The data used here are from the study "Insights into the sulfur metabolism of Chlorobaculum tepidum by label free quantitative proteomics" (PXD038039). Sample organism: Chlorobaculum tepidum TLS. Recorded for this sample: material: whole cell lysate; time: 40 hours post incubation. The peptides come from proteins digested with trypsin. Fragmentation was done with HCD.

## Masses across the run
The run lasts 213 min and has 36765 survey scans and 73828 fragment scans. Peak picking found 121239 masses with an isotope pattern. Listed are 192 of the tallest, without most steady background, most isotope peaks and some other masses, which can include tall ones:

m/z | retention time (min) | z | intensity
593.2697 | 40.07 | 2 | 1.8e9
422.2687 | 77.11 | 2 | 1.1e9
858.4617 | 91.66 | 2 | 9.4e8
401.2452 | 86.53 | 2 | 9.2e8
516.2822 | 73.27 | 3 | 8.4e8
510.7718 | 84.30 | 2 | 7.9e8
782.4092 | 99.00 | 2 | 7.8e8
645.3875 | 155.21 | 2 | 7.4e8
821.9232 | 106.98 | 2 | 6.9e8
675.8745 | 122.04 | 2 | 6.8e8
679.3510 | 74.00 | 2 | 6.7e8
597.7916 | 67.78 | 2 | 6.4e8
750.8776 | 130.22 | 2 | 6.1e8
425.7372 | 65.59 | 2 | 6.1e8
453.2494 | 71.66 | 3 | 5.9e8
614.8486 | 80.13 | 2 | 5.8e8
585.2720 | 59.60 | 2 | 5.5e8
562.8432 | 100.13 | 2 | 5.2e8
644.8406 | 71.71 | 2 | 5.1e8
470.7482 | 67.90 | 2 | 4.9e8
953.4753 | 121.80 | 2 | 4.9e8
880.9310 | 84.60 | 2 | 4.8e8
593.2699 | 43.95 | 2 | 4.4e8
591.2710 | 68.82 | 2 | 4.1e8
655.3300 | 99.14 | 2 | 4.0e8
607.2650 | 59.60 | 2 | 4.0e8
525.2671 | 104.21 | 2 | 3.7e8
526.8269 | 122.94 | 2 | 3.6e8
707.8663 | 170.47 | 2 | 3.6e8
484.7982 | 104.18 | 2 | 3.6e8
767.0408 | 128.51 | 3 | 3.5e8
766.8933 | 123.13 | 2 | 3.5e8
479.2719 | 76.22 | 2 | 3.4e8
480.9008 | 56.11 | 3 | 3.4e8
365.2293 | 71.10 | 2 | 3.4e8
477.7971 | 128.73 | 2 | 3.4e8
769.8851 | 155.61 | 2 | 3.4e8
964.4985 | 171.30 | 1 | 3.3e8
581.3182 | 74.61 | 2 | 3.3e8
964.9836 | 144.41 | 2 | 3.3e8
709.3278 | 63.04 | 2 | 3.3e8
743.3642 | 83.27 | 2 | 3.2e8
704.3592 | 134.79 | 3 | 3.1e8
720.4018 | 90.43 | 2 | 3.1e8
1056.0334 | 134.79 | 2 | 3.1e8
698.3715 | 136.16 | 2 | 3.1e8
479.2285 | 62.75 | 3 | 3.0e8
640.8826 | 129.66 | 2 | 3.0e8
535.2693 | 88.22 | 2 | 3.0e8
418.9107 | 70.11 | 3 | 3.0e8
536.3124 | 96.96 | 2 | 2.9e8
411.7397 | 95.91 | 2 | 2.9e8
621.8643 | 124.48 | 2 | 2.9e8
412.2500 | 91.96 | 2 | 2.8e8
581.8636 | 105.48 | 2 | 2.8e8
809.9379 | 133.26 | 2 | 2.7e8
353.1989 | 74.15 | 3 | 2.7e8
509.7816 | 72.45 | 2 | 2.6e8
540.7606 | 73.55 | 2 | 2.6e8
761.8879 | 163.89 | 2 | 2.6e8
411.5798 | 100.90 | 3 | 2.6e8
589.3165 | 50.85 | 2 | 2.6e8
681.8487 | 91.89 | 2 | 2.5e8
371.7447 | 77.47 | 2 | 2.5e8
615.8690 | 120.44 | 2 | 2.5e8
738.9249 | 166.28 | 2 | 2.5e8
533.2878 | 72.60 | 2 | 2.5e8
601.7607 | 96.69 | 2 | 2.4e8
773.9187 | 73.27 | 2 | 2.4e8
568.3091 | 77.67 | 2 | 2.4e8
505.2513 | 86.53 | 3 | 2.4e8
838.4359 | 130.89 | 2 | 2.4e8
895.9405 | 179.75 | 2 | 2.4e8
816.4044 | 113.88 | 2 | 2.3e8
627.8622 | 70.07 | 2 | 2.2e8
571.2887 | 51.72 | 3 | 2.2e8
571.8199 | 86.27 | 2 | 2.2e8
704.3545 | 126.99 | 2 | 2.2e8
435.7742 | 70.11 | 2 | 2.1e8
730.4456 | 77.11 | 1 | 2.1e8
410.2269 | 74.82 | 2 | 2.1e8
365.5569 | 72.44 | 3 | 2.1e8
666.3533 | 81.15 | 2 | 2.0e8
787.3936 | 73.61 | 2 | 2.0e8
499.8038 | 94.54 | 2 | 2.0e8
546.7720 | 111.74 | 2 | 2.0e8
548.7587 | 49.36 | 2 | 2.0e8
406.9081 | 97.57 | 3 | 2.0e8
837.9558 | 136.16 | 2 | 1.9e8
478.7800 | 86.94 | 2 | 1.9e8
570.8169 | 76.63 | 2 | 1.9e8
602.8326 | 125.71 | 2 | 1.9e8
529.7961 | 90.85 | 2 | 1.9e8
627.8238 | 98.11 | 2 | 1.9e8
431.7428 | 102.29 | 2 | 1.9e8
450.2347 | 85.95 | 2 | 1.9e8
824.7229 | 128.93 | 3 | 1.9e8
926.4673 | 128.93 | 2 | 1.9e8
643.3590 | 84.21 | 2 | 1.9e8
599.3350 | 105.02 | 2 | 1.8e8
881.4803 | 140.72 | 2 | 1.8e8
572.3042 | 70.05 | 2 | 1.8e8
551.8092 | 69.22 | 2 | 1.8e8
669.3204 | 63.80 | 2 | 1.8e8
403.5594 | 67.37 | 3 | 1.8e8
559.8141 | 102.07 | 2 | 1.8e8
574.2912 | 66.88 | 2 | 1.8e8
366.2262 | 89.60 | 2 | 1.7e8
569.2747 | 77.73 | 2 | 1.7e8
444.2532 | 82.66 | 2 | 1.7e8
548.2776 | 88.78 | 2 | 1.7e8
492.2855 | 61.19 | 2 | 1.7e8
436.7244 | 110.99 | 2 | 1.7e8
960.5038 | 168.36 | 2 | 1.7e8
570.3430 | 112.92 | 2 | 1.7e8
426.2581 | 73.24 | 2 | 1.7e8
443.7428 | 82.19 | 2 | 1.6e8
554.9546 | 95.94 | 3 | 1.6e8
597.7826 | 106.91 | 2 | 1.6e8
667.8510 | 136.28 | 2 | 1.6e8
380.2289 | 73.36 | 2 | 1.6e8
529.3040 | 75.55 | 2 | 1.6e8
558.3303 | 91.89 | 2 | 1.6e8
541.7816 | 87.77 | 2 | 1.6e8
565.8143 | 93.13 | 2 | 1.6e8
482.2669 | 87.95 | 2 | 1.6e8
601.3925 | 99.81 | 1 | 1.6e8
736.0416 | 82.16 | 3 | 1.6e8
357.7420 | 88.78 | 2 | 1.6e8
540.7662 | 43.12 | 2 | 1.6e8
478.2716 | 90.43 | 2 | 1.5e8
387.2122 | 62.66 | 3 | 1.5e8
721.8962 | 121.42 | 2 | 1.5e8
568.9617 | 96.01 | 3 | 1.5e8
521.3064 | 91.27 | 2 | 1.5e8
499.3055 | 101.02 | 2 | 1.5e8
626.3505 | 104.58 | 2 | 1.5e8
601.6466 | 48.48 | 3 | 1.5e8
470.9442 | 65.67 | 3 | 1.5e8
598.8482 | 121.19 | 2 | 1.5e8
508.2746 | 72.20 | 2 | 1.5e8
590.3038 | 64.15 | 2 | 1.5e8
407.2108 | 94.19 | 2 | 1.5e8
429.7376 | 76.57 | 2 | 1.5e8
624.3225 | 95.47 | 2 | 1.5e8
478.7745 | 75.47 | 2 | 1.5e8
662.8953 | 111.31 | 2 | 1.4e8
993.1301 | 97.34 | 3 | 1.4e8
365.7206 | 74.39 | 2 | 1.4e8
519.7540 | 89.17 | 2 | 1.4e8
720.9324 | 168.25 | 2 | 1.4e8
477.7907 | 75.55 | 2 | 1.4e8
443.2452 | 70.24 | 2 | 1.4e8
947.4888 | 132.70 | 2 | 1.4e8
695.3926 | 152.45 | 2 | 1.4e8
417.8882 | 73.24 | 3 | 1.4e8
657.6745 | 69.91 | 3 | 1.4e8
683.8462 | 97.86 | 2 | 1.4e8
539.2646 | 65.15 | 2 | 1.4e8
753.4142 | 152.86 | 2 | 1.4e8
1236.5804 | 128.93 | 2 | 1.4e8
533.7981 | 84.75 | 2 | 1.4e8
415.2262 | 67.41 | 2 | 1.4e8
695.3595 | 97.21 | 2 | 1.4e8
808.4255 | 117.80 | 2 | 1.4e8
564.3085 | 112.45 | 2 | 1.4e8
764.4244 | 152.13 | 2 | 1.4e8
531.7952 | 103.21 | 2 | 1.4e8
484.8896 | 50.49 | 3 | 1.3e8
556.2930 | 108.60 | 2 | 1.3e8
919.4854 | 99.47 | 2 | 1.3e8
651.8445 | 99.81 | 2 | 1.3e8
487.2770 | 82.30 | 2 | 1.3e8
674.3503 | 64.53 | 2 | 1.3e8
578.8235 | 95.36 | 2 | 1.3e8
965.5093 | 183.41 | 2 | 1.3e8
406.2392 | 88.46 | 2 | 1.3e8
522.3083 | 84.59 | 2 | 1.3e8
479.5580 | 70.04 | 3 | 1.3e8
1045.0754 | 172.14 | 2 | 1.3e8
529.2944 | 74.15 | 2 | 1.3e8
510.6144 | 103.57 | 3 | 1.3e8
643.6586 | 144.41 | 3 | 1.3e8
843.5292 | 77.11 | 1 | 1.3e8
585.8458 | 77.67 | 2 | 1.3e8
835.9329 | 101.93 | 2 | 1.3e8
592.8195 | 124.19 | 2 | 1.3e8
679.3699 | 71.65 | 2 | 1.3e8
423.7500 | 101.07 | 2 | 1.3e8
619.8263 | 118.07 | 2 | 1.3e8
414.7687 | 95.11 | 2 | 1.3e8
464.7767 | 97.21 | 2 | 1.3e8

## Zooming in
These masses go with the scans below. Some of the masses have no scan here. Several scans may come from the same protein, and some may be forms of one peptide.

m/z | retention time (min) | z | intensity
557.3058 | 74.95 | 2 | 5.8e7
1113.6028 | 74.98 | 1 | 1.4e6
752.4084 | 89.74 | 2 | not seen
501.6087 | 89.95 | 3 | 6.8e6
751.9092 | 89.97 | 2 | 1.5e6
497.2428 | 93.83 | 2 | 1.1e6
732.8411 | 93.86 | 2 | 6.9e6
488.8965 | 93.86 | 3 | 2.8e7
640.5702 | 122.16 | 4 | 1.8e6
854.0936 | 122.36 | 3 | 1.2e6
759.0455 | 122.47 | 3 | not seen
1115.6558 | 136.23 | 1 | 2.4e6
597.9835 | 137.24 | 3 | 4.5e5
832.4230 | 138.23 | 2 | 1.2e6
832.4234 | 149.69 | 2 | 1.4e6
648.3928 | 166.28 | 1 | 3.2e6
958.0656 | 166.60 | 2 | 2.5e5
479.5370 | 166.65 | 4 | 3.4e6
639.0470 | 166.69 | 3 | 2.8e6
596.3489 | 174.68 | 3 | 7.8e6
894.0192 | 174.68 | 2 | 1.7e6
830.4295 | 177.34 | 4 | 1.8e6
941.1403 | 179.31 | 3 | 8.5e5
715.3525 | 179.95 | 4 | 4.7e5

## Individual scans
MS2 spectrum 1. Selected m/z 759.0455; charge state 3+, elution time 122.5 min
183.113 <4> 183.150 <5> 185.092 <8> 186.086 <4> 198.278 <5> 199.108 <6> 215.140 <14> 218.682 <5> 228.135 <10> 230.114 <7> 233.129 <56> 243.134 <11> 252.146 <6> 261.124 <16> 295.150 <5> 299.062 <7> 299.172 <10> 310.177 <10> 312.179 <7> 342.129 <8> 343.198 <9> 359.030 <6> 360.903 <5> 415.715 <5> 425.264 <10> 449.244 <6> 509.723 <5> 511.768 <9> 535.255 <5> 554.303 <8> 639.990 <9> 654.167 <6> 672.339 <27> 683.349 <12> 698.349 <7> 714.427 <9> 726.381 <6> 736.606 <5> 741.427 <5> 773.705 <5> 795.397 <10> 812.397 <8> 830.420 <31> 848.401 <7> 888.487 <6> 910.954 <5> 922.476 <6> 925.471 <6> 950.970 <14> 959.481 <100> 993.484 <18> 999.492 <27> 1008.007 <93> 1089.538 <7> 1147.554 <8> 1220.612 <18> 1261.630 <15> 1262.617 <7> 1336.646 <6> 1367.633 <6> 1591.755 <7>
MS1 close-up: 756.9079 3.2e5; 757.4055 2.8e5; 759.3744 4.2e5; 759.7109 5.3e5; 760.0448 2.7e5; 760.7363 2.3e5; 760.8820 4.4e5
Best hit: PYPPVTREDNLYFEEIHR [firm]
Peak annotations: 312.179 = y2, 425.264 = y3, 683.349 = y5, 830.420 = y6, 415.715 = y6(2+), 993.484 = y7, 1220.612 = y9, 910.954 = y14(2+), 959.481 = y15(2+), 639.990 = y15(3+), 1008.007 = y16(2+), 672.339 = y16(3+), 1089.538 = y17(2+), 261.124 = b2, 554.303 = b5, 295.150 = y2-NH3, 950.970 = y15-NH3(2+), 999.492 = y16-NH3(2+), 922.476 = b8-H2O, 233.129 = a2, 215.140 = internal-EI-CO, 228.135 = internal-NL, 243.134 = internal-EI, 698.349 = internal-PVTRED

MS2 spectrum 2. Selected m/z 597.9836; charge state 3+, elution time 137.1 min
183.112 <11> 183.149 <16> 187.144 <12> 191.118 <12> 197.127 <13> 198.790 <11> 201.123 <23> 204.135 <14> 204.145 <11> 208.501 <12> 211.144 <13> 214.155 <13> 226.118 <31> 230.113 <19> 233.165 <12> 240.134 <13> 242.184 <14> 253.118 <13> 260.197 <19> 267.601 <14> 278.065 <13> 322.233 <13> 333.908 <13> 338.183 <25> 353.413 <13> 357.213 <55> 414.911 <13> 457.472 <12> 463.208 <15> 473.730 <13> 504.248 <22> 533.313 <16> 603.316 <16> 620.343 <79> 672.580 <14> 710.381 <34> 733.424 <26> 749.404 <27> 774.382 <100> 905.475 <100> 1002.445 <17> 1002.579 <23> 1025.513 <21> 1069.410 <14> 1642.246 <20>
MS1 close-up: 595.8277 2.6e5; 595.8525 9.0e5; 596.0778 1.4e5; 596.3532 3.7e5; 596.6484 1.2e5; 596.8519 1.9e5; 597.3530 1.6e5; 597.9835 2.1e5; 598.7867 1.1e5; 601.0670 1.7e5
Best hit: KM(+15.99)IDVGGGIGDISAAMLK [good]
Peak annotations: 260.197 = y2, 533.313 = y5, 620.343 = y6, 733.424 = y7, 905.475 = y9, 504.248 = b4, 603.316 = b5, 774.382 = b8, 242.184 = y2-H2O, 710.381 = b8-CH4SO, 230.113 = internal-SAA

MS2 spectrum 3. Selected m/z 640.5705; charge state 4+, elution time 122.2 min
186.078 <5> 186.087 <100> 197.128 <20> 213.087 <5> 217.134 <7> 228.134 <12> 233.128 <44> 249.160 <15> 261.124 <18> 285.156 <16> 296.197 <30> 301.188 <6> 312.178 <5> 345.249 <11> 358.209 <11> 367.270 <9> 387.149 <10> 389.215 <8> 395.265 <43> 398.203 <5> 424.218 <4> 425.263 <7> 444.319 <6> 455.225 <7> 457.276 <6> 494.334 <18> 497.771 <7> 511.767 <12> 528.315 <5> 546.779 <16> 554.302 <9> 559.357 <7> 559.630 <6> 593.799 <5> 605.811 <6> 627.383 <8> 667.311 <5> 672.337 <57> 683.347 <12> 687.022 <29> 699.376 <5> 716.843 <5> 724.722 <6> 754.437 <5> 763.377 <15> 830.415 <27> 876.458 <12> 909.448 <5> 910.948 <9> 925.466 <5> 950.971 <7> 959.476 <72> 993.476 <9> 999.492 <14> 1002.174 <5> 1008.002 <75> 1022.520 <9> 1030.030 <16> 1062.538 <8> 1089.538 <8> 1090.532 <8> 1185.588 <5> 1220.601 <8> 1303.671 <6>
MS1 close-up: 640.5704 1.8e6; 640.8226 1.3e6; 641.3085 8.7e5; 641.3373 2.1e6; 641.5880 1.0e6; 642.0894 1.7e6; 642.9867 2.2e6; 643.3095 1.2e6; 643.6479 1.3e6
Relative to scan 1, the neutral mass is about 284.14 Da heavier. Recurring here: that scan's y6, y7, y9, y14(2+), y15(2+), y16(2+), y16(3+) and y17(2+).
Best hit: GQVPYPPVTREDNLYFEEIHR [firm]
Peak annotations: 312.178 = y2, 425.263 = y3, 554.302 = y4, 683.347 = y5, 830.415 = y6, 993.476 = y7, 1220.601 = y9, 910.948 = y14(2+), 959.476 = y15(2+), 1008.002 = y16(2+), 672.337 = y16(3+), 1089.538 = y17(2+), 186.087 = b2, 285.156 = b3, 950.971 = y15-NH3(2+), 999.492 = y16-NH3(2+), 197.128 = internal-VP, 228.134 = internal-QV, 233.128 = internal-PY-CO, 261.124 = internal-PY, 455.225 = internal-PYPP

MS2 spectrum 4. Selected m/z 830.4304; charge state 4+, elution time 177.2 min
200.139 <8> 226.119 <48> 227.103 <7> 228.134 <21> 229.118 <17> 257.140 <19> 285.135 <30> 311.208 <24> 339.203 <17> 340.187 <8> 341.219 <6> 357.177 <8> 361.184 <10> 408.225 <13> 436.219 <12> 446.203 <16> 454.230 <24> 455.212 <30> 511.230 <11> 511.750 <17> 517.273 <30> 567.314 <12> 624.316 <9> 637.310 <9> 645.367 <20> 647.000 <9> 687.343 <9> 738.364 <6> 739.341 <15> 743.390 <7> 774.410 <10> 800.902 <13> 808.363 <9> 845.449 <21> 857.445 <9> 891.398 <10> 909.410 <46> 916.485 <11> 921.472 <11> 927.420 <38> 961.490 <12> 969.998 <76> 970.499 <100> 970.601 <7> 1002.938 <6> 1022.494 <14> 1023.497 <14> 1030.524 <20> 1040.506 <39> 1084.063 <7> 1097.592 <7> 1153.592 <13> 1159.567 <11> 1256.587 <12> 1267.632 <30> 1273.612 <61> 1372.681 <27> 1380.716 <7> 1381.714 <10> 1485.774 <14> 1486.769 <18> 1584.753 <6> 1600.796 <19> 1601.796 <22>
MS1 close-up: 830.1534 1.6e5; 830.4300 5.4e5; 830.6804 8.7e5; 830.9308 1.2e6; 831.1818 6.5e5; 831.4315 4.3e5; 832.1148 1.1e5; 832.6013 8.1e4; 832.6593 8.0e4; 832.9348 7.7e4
Best hit: HFPELDSTILNLPGAIDLVNENAAEKGVADR [firm]
Peak annotations: 361.184 = y3, 517.273 = y5, 645.367 = y6, 774.410 = y7, 845.449 = y8, 916.485 = y9, 1030.524 = y10, 1159.567 = y11, 1273.612 = y12, 637.310 = y12(2+), 1372.681 = y13, 1485.774 = y14, 743.390 = y14(2+), 1600.796 = y15, 800.902 = y15(2+), 857.445 = y16(2+), 921.472 = y18(2+), 969.998 = y19(2+), 647.000 = y19(3+), 285.135 = b2, 511.230 = b4, 624.316 = b5, 739.341 = b6, 927.420 = b8, 1040.506 = b9, 1153.592 = b10, 1267.632 = b11, 1380.716 = b12, 1256.587 = y12-NH3, 961.490 = y19-NH3(2+), 808.363 = b7-H2O, 909.410 = b8-H2O, 455.212 = b8-H2O(2+), 1022.494 = b9-H2O, 511.750 = b9-H2O(2+), 257.140 = a2, 200.139 = internal-LN-CO, 226.119 = internal-PGA, 227.103 = internal-PE, 228.134 = internal-LN, 229.118 = internal-LD, 339.203 = internal-LPGA, 340.187 = internal-PEL, 341.219 = internal-ILN, 357.177 = internal-GAID, 454.230 = internal-PGAID, 567.314 = internal-PGAIDL, 970.499 = y19(2+) isotope, 1023.497 = b9-H2O isotope, 1381.714 = b12 isotope, 1486.769 = y14 isotope, 1601.796 = y15 isotope

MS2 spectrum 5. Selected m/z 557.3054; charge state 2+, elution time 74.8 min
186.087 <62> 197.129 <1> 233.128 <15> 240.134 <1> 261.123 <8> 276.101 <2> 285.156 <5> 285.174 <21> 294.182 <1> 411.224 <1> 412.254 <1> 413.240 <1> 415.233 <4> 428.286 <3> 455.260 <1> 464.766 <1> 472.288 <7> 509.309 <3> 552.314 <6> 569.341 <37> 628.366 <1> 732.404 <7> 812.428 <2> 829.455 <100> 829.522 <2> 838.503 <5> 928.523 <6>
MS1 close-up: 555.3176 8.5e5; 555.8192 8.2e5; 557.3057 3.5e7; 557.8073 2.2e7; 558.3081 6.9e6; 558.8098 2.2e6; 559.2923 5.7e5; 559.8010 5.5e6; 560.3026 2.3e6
Compared with scan 3, the neutral mass is about 1445.66 Da lighter. Shared peaks include that scan's b2 and b3. Shifted by that mass, divided by the ion's charge: scan 3's y16(2+) to 285.174 (y5(2+) here).
Best hit: GQVPYPPVTR [firm]
Peak annotations: 472.288 = y4, 569.341 = y5, 285.174 = y5(2+), 732.404 = y6, 829.455 = y7, 415.233 = y7(2+), 928.523 = y8, 464.766 = y8(2+), 186.087 = b2, 285.156 = b3, 455.260 = y4-NH3, 552.314 = y5-NH3, 812.428 = y7-NH3, 197.129 = internal-VP, 233.128 = internal-PY-CO, 261.123 = internal-PY, 294.182 = internal-PPV

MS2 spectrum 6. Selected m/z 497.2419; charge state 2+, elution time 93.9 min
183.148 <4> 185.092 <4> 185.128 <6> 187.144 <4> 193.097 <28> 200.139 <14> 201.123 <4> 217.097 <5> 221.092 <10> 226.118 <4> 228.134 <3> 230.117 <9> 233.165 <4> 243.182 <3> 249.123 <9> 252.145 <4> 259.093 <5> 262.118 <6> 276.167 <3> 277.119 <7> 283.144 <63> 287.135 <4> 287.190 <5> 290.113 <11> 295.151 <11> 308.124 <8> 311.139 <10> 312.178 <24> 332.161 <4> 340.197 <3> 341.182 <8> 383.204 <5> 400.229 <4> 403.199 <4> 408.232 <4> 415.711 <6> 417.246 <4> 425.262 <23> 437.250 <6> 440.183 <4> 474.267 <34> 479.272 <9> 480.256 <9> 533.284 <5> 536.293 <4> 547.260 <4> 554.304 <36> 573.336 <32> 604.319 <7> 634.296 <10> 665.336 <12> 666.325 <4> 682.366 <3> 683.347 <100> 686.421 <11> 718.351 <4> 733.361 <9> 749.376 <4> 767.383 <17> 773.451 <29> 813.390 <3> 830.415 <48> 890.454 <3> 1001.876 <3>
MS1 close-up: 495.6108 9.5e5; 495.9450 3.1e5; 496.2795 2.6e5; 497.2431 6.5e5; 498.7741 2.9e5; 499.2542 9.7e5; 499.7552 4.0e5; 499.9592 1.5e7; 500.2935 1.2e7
Compared with scan 1, this peptide measures about 1281.65 Da lighter. Recurring here: that scan's y2, y3, y5, y6 and y6(2+).
Best hit: YFEEIHR [firm]
Peak annotations: 312.178 = y2, 425.262 = y3, 554.304 = y4, 683.347 = y5, 830.415 = y6, 415.711 = y6(2+), 311.139 = b2, 440.183 = b3, 295.151 = y2-NH3, 408.232 = y3-NH3, 536.293 = y4-H2O, 665.336 = y5-H2O, 666.325 = y5-NH3, 813.390 = y6-NH3, 283.144 = a2, 249.123 = internal-FE-CO, 259.093 = internal-EE, 277.119 = internal-FE

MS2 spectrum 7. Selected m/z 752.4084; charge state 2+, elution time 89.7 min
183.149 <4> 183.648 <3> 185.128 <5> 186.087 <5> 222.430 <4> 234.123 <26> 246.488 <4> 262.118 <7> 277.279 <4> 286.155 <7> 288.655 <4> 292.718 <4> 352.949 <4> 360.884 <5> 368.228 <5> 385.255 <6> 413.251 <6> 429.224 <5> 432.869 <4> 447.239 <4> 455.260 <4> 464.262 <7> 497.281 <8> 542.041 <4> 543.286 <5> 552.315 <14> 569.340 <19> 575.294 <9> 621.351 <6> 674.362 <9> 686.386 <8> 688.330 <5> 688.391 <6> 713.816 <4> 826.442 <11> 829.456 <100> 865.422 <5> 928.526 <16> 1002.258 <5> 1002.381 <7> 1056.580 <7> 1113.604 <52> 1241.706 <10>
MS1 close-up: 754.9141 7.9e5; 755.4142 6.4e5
Best hit: NFKGQVPYPPVTR picked at isotope +1 [firm]
Peak annotations: 569.340 = y5, 829.456 = y7, 928.526 = y8, 1056.580 = y9, 1113.604 = y10, 1241.706 = y11, 621.351 = y11(2+), 262.118 = b2, 447.239 = b4, 575.294 = b5, 674.362 = b6, 455.260 = y4-NH3, 552.315 = y5-NH3, 429.224 = b4-H2O, 234.123 = a2, 186.087 = internal-GQ, 413.251 = internal-KGQV

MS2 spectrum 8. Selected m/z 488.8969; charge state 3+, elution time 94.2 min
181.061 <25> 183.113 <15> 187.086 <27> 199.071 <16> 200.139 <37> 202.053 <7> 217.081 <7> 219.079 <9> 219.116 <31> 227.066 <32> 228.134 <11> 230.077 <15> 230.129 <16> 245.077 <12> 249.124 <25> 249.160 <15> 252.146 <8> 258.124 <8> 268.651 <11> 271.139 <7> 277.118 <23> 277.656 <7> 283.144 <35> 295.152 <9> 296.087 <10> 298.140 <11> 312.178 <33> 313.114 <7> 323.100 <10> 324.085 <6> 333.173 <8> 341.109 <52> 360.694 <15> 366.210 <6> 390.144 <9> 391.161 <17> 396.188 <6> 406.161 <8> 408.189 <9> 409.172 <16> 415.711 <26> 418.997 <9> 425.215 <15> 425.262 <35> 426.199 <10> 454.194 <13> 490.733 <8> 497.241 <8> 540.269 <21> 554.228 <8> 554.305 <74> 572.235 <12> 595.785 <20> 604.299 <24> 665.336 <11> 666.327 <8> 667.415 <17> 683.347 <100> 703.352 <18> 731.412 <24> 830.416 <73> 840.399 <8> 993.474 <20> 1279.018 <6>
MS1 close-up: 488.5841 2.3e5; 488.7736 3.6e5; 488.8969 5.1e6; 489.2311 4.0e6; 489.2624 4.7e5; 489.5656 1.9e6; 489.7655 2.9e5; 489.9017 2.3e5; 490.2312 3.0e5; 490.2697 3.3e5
Against scan 6, the neutral mass is about 471.20 Da heavier. Recurring here: that scan's y2, y3, y4, y5, y6 and y6(2+).
Best hit: EDNLYFEEIHR [firm]
Peak annotations: 312.178 = y2, 425.262 = y3, 554.305 = y4, 277.656 = y4(2+), 683.347 = y5, 830.416 = y6, 415.711 = y6(2+), 993.474 = y7, 497.241 = y7(2+), 245.077 = b2, 295.152 = y2-NH3, 268.651 = y4-H2O(2+), 665.336 = y5-H2O, 666.327 = y5-NH3, 333.173 = y5-H2O(2+), 227.066 = b2-H2O, 341.109 = b3-H2O, 454.194 = b4-H2O, 217.081 = a2, 200.139 = internal-NL-CO, 228.134 = internal-NL, 230.077 = internal-DN, 249.124 = internal-FE-CO, 277.118 = internal-FE, 406.161 = internal-FEE

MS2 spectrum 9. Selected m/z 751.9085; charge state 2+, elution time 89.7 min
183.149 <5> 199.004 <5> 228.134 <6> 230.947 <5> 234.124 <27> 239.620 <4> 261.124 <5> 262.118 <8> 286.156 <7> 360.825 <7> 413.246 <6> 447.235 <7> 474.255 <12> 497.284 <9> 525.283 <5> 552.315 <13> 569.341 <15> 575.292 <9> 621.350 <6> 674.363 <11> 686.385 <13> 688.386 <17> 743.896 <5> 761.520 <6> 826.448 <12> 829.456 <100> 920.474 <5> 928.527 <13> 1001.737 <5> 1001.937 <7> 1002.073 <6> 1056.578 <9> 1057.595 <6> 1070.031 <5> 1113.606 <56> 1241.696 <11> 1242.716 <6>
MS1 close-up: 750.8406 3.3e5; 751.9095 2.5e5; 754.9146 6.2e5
Relative to scan 5, the neutral mass is about 389.21 Da heavier. The peaks in common include that scan's y5, y7 and y8. Moved by the same mass: that scan's b2 to 575.292 (b5 here), b3 to 674.363 (b6 here).
Best hit: NFKGQVPYPPVTR [firm]
Peak annotations: 569.341 = y5, 829.456 = y7, 928.527 = y8, 1056.578 = y9, 1113.606 = y10, 1241.696 = y11, 621.350 = y11(2+), 262.118 = b2, 447.235 = b4, 575.292 = b5, 674.363 = b6, 552.315 = y5-NH3, 234.124 = a2, 228.134 = internal-QV, 261.124 = internal-PY

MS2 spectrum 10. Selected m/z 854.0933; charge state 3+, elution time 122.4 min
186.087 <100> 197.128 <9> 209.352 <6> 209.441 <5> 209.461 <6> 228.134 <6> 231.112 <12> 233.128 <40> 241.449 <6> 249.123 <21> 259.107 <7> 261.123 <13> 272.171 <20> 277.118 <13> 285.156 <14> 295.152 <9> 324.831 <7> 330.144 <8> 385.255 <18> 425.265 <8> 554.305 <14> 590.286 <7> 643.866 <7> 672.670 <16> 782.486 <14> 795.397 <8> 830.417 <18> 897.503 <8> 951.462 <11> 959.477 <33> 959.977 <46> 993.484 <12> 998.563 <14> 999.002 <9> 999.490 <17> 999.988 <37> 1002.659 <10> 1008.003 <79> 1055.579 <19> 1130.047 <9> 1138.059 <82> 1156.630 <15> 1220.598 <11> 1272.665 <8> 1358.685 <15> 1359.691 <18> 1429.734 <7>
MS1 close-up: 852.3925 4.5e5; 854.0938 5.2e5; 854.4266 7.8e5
Best hit: GQVPYPPVTREDNLYFEEIHR picked at isotope +1 [good]
Peak annotations: 425.265 = y3, 554.305 = y4, 830.417 = y6, 993.484 = y7, 1220.598 = y9, 959.477 = y15(2+), 1008.003 = y16(2+), 1138.059 = y18(2+), 186.087 = b2, 285.156 = b3, 295.152 = y2-NH3, 999.002 = y16-H2O(2+), 999.490 = y16-NH3(2+), 197.128 = internal-VP, 228.134 = internal-QV, 233.128 = internal-PY-CO, 249.123 = internal-FE-CO, 259.107 = internal-FE-H2O, 261.123 = internal-PY, 277.118 = internal-FE, 959.977 = y15(2+) isotope, 999.988 = y16-NH3(2+) isotope

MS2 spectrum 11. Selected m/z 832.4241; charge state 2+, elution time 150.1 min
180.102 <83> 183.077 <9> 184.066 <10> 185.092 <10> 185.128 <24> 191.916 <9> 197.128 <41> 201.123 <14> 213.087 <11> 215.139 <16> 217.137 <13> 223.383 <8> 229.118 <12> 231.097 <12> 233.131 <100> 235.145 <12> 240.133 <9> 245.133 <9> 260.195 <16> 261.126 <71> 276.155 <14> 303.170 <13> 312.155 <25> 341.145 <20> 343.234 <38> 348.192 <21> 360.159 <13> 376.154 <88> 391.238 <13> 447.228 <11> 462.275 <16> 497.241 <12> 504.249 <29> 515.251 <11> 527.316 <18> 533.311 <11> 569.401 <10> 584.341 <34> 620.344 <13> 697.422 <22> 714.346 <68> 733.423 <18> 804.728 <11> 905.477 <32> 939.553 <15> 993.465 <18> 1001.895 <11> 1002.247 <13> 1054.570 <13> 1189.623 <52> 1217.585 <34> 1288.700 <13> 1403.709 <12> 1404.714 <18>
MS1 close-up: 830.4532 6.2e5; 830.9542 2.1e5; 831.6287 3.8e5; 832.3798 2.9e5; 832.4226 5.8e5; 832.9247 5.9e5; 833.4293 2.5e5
Relative to scan 2, this peptide measures about 128.10 Da lighter. The peaks in common include that scan's y2, y5, y6, y7 and y9. Shifted by that mass: scan 2's b4 to 376.154 (b3 here).
Best hit: M(+15.99)IDVGGGIGDISAAMLK [firm]
Peak annotations: 260.195 = y2, 391.238 = y3, 462.275 = y4, 533.311 = y5, 620.344 = y6, 733.423 = y7, 905.477 = y9, 1189.623 = y13, 1288.700 = y14, 1403.709 = y15, 261.126 = b2, 376.154 = b3, 197.128 = b2-CH4SO, 312.155 = b3-CH4SO, 233.131 = a2, 1404.714 = y15 isotope

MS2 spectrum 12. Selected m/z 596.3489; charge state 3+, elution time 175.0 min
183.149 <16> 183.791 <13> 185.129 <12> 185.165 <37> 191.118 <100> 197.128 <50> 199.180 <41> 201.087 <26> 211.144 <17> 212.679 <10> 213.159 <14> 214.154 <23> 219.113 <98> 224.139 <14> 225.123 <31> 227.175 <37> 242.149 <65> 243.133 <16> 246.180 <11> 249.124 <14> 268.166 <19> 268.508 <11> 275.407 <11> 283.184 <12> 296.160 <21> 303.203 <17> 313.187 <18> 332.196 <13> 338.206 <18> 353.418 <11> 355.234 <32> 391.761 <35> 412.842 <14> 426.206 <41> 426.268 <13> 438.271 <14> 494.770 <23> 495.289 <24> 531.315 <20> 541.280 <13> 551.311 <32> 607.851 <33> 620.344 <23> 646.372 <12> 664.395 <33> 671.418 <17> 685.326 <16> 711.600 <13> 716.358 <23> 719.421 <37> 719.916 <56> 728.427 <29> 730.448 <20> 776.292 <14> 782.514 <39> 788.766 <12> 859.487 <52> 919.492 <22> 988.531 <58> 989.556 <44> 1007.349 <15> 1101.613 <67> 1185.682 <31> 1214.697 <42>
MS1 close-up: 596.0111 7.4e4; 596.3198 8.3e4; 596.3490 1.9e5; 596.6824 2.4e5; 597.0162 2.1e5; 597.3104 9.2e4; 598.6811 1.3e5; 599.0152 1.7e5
Best hit: FAIQLLLEEAKLDGVK [firm]
Peak annotations: 246.180 = y2, 303.203 = y3, 531.315 = y5, 730.448 = y7, 859.487 = y8, 988.531 = y9, 494.770 = y9(2+), 1101.613 = y10, 551.311 = y10(2+), 1214.697 = y11, 607.851 = y11(2+), 664.395 = y12(2+), 728.427 = y13(2+), 219.113 = b2, 332.196 = b3, 719.421 = y13-H2O(2+), 719.916 = y13-NH3(2+), 191.118 = a2, 185.129 = internal-AI, 199.180 = internal-LL-CO, 201.087 = internal-EA, 214.154 = internal-IQ-CO, 225.123 = internal-LE-H2O, 227.175 = internal-LL, 242.149 = internal-IQ, 243.133 = internal-LE, 313.187 = internal-AIQ, 355.234 = internal-IQL, 426.268 = internal-AIQL

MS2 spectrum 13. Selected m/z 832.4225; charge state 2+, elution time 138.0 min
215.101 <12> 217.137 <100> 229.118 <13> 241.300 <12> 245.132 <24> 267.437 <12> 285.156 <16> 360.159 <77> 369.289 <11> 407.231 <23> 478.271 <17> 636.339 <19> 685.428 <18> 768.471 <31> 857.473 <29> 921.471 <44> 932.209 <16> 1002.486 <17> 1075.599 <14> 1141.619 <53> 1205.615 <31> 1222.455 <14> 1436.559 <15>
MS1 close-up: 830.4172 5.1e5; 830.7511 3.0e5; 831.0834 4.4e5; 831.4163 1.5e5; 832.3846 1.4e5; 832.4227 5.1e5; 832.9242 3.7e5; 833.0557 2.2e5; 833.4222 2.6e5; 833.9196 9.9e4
Best hit: MIDVGGGIGDISAAM(+15.99)LK [good]
Peak annotations: 407.231 = y3, 478.271 = y4, 636.339 = y6, 921.471 = y9, 1205.615 = y13, 245.132 = b2, 360.159 = b3, 685.428 = y7-CH4SO, 857.473 = y9-CH4SO, 1141.619 = y13-CH4SO, 217.137 = a2, 215.101 = internal-DV, 229.118 = internal-ID, 285.156 = internal-GGGI

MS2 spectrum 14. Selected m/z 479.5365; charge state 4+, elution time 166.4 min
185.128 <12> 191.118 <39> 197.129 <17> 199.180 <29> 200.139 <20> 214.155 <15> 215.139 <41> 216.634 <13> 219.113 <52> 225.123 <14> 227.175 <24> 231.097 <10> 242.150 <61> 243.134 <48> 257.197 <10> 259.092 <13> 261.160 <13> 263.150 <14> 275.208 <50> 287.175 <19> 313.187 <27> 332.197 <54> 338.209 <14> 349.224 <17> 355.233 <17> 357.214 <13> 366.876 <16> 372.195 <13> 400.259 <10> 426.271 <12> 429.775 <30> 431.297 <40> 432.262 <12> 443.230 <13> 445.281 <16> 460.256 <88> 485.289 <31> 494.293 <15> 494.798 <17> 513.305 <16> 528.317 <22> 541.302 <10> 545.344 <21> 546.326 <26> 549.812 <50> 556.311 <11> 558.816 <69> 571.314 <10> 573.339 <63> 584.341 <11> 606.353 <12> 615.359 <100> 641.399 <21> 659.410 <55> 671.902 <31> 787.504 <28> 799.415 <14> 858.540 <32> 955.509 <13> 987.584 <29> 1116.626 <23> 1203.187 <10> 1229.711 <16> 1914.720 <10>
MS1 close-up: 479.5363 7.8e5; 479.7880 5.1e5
Compared with scan 12, this peptide measures about 128.09 Da heavier. Recurring here: scan 12's b2 and b3. Shifted by that mass: that scan's y3 to 431.297 (y4 here), y5 to 659.410 (y6 here), y7 to 858.540 (y8 here), y8 to 987.584 (y9 here), y9 to 1116.626 (y10 here).
Best hit: FAIQLLLEEAKLDGVKK [firm]
Peak annotations: 275.208 = y2, 431.297 = y4, 546.326 = y5, 659.410 = y6, 787.504 = y7, 858.540 = y8, 429.775 = y8(2+), 987.584 = y9, 494.293 = y9(2+), 1116.626 = y10, 558.816 = y10(2+), 1229.711 = y11, 615.359 = y11(2+), 671.902 = y12(2+), 219.113 = b2, 332.197 = b3, 460.256 = b4, 573.339 = b5, 257.197 = y2-H2O, 528.317 = y5-H2O, 641.399 = y6-H2O, 485.289 = y9-H2O(2+), 549.812 = y10-H2O(2+), 606.353 = y11-H2O(2+), 443.230 = b4-NH3, 556.311 = b5-NH3, 191.118 = a2, 432.262 = a4, 545.344 = a5, 185.128 = internal-AI, 199.180 = internal-LL-CO, 200.139 = internal-AK, 214.155 = internal-IQ-CO, 215.139 = internal-LE-CO, 225.123 = internal-LE-H2O, 227.175 = internal-LL, 231.097 = internal-EE-CO, 242.150 = internal-IQ, 243.134 = internal-LE, 259.092 = internal-EE, 313.187 = internal-AIQ, 355.233 = internal-IQL, 357.214 = internal-KLD, 426.271 = internal-AIQL, 494.798 = y9(2+) isotope

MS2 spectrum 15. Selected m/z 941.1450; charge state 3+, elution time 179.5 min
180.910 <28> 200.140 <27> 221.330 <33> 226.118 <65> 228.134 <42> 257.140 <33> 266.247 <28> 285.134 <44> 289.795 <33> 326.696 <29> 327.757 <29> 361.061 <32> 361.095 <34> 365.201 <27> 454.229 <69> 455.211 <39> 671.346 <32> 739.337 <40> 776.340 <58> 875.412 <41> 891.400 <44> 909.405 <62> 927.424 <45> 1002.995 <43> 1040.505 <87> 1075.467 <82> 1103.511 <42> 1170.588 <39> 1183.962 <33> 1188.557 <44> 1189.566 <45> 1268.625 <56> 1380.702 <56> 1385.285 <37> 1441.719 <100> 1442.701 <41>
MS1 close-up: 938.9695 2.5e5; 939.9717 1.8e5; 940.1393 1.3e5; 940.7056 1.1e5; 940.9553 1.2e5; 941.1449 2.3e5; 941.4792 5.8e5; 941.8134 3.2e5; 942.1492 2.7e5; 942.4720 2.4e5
Best hit: HFPELDSTILNLPGAIDLVN(+0.98)ENAAEK [tentative]; or HFPELDSTILNLPGAIDLVNEN(+0.98)AAEK [tentative]
Peak annotations, assuming the first: 776.340 = y7, 875.412 = y8, 1103.511 = y10, 1441.719 = y14, 285.134 = b2, 739.337 = b6, 927.424 = b8, 1040.505 = b9, 1380.702 = b12, 909.405 = b8-H2O, 455.211 = b8-H2O(2+), 257.140 = a2, 226.118 = internal-PGA, 454.229 = internal-PGAID

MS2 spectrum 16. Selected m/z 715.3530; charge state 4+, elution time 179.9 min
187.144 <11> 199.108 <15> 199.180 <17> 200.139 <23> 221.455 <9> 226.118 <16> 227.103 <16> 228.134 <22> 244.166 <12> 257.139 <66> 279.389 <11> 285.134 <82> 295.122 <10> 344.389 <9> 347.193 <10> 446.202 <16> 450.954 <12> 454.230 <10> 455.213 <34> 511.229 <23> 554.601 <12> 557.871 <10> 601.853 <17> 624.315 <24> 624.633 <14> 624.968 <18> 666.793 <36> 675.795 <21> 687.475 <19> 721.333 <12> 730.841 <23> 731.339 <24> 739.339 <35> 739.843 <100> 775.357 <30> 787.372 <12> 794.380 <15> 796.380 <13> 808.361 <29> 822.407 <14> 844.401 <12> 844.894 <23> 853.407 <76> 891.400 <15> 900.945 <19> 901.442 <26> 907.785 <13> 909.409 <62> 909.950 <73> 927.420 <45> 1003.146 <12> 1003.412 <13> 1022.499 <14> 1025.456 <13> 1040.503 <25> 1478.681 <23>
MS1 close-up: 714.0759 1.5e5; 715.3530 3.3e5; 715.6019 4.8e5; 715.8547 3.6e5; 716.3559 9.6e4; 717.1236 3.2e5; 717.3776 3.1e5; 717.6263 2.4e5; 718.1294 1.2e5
Best hit: HFPELDSTILNLPGAIDLVNENAAEK plus a calcium ion in place of two protons (+37.947 Da), site not determined [tentative]
Peak annotations: 347.193 = y3, 775.357 = y7, 1478.681 = y14, 739.843 = y14(2+), 796.380 = y15(2+), 853.407 = y16(2+), 909.950 = y17(2+), 285.134 = b2, 511.229 = b4, 624.315 = b5, 739.339 = b6, 927.420 = b8, 1040.503 = b9, 730.841 = y14-H2O(2+), 787.372 = y15-H2O(2+), 844.401 = y16-H2O(2+), 844.894 = y16-NH3(2+), 900.945 = y17-H2O(2+), 901.442 = y17-NH3(2+), 721.333 = b6-H2O, 808.361 = b7-H2O, 909.409 = b8-H2O, 455.213 = b8-H2O(2+), 1022.499 = b9-H2O, 257.139 = a2, 199.108 = internal-PE-CO, 200.139 = internal-LN-CO, 226.118 = internal-PGA, 227.103 = internal-PE, 228.134 = internal-LN, 731.339 = y14-H2O(2+) isotope

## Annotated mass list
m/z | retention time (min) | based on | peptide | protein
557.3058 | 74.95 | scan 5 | GQVPYPPVTR | bchU
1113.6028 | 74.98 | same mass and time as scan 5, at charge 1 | GQVPYPPVTR | bchU
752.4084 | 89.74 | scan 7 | NFKGQVPYPPVTR picked at isotope +1 | bchU
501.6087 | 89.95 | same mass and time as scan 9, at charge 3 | NFKGQVPYPPVTR | bchU
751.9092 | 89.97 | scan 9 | NFKGQVPYPPVTR | bchU
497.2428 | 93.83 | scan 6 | YFEEIHR | bchU
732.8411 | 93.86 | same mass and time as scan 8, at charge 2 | EDNLYFEEIHR | bchU
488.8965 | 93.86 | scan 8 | EDNLYFEEIHR | bchU
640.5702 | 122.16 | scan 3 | GQVPYPPVTREDNLYFEEIHR | bchU
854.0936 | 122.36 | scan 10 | GQVPYPPVTREDNLYFEEIHR picked at isotope +1 | bchU
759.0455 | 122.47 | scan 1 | PYPPVTREDNLYFEEIHR | bchU
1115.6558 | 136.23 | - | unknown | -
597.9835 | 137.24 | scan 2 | KM(+15.99)IDVGGGIGDISAAMLK | bchU
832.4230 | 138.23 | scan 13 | MIDVGGGIGDISAAM(+15.99)LK | bchU
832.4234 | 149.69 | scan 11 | M(+15.99)IDVGGGIGDISAAMLK | bchU
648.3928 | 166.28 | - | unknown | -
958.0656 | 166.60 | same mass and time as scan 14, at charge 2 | FAIQLLLEEAKLDGVKK | bchU
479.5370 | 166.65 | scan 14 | FAIQLLLEEAKLDGVKK | bchU
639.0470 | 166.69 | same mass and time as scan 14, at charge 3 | FAIQLLLEEAKLDGVKK | bchU
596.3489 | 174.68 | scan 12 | FAIQLLLEEAKLDGVK | bchU
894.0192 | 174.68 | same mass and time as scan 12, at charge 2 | FAIQLLLEEAKLDGVK | bchU
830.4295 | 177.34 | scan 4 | HFPELDSTILNLPGAIDLVNENAAEKGVADR | bchU
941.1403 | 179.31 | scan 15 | HFPELDSTILNLPGAIDLVN(+0.98)ENAAEK (site uncertain) | bchU
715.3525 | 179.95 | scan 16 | HFPELDSTILNLPGAIDLVNENAAEK plus a calcium ion in place of two protons (+37.947 Da), site not determined (only a guess) | bchU, if the peptide is right

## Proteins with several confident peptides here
- Scans 1, 2, 3, 4, 5, 6, 7, 8, 9, 10, 11, 12, 13, 14 and 15: 12 peptides of Bacteriochlorophyllide d C-20 methyltransferase (bchU, Q8KGE0). These scans cover residues 128-151 and 156-220 of its 338 residues. Scan 16 may belong here too.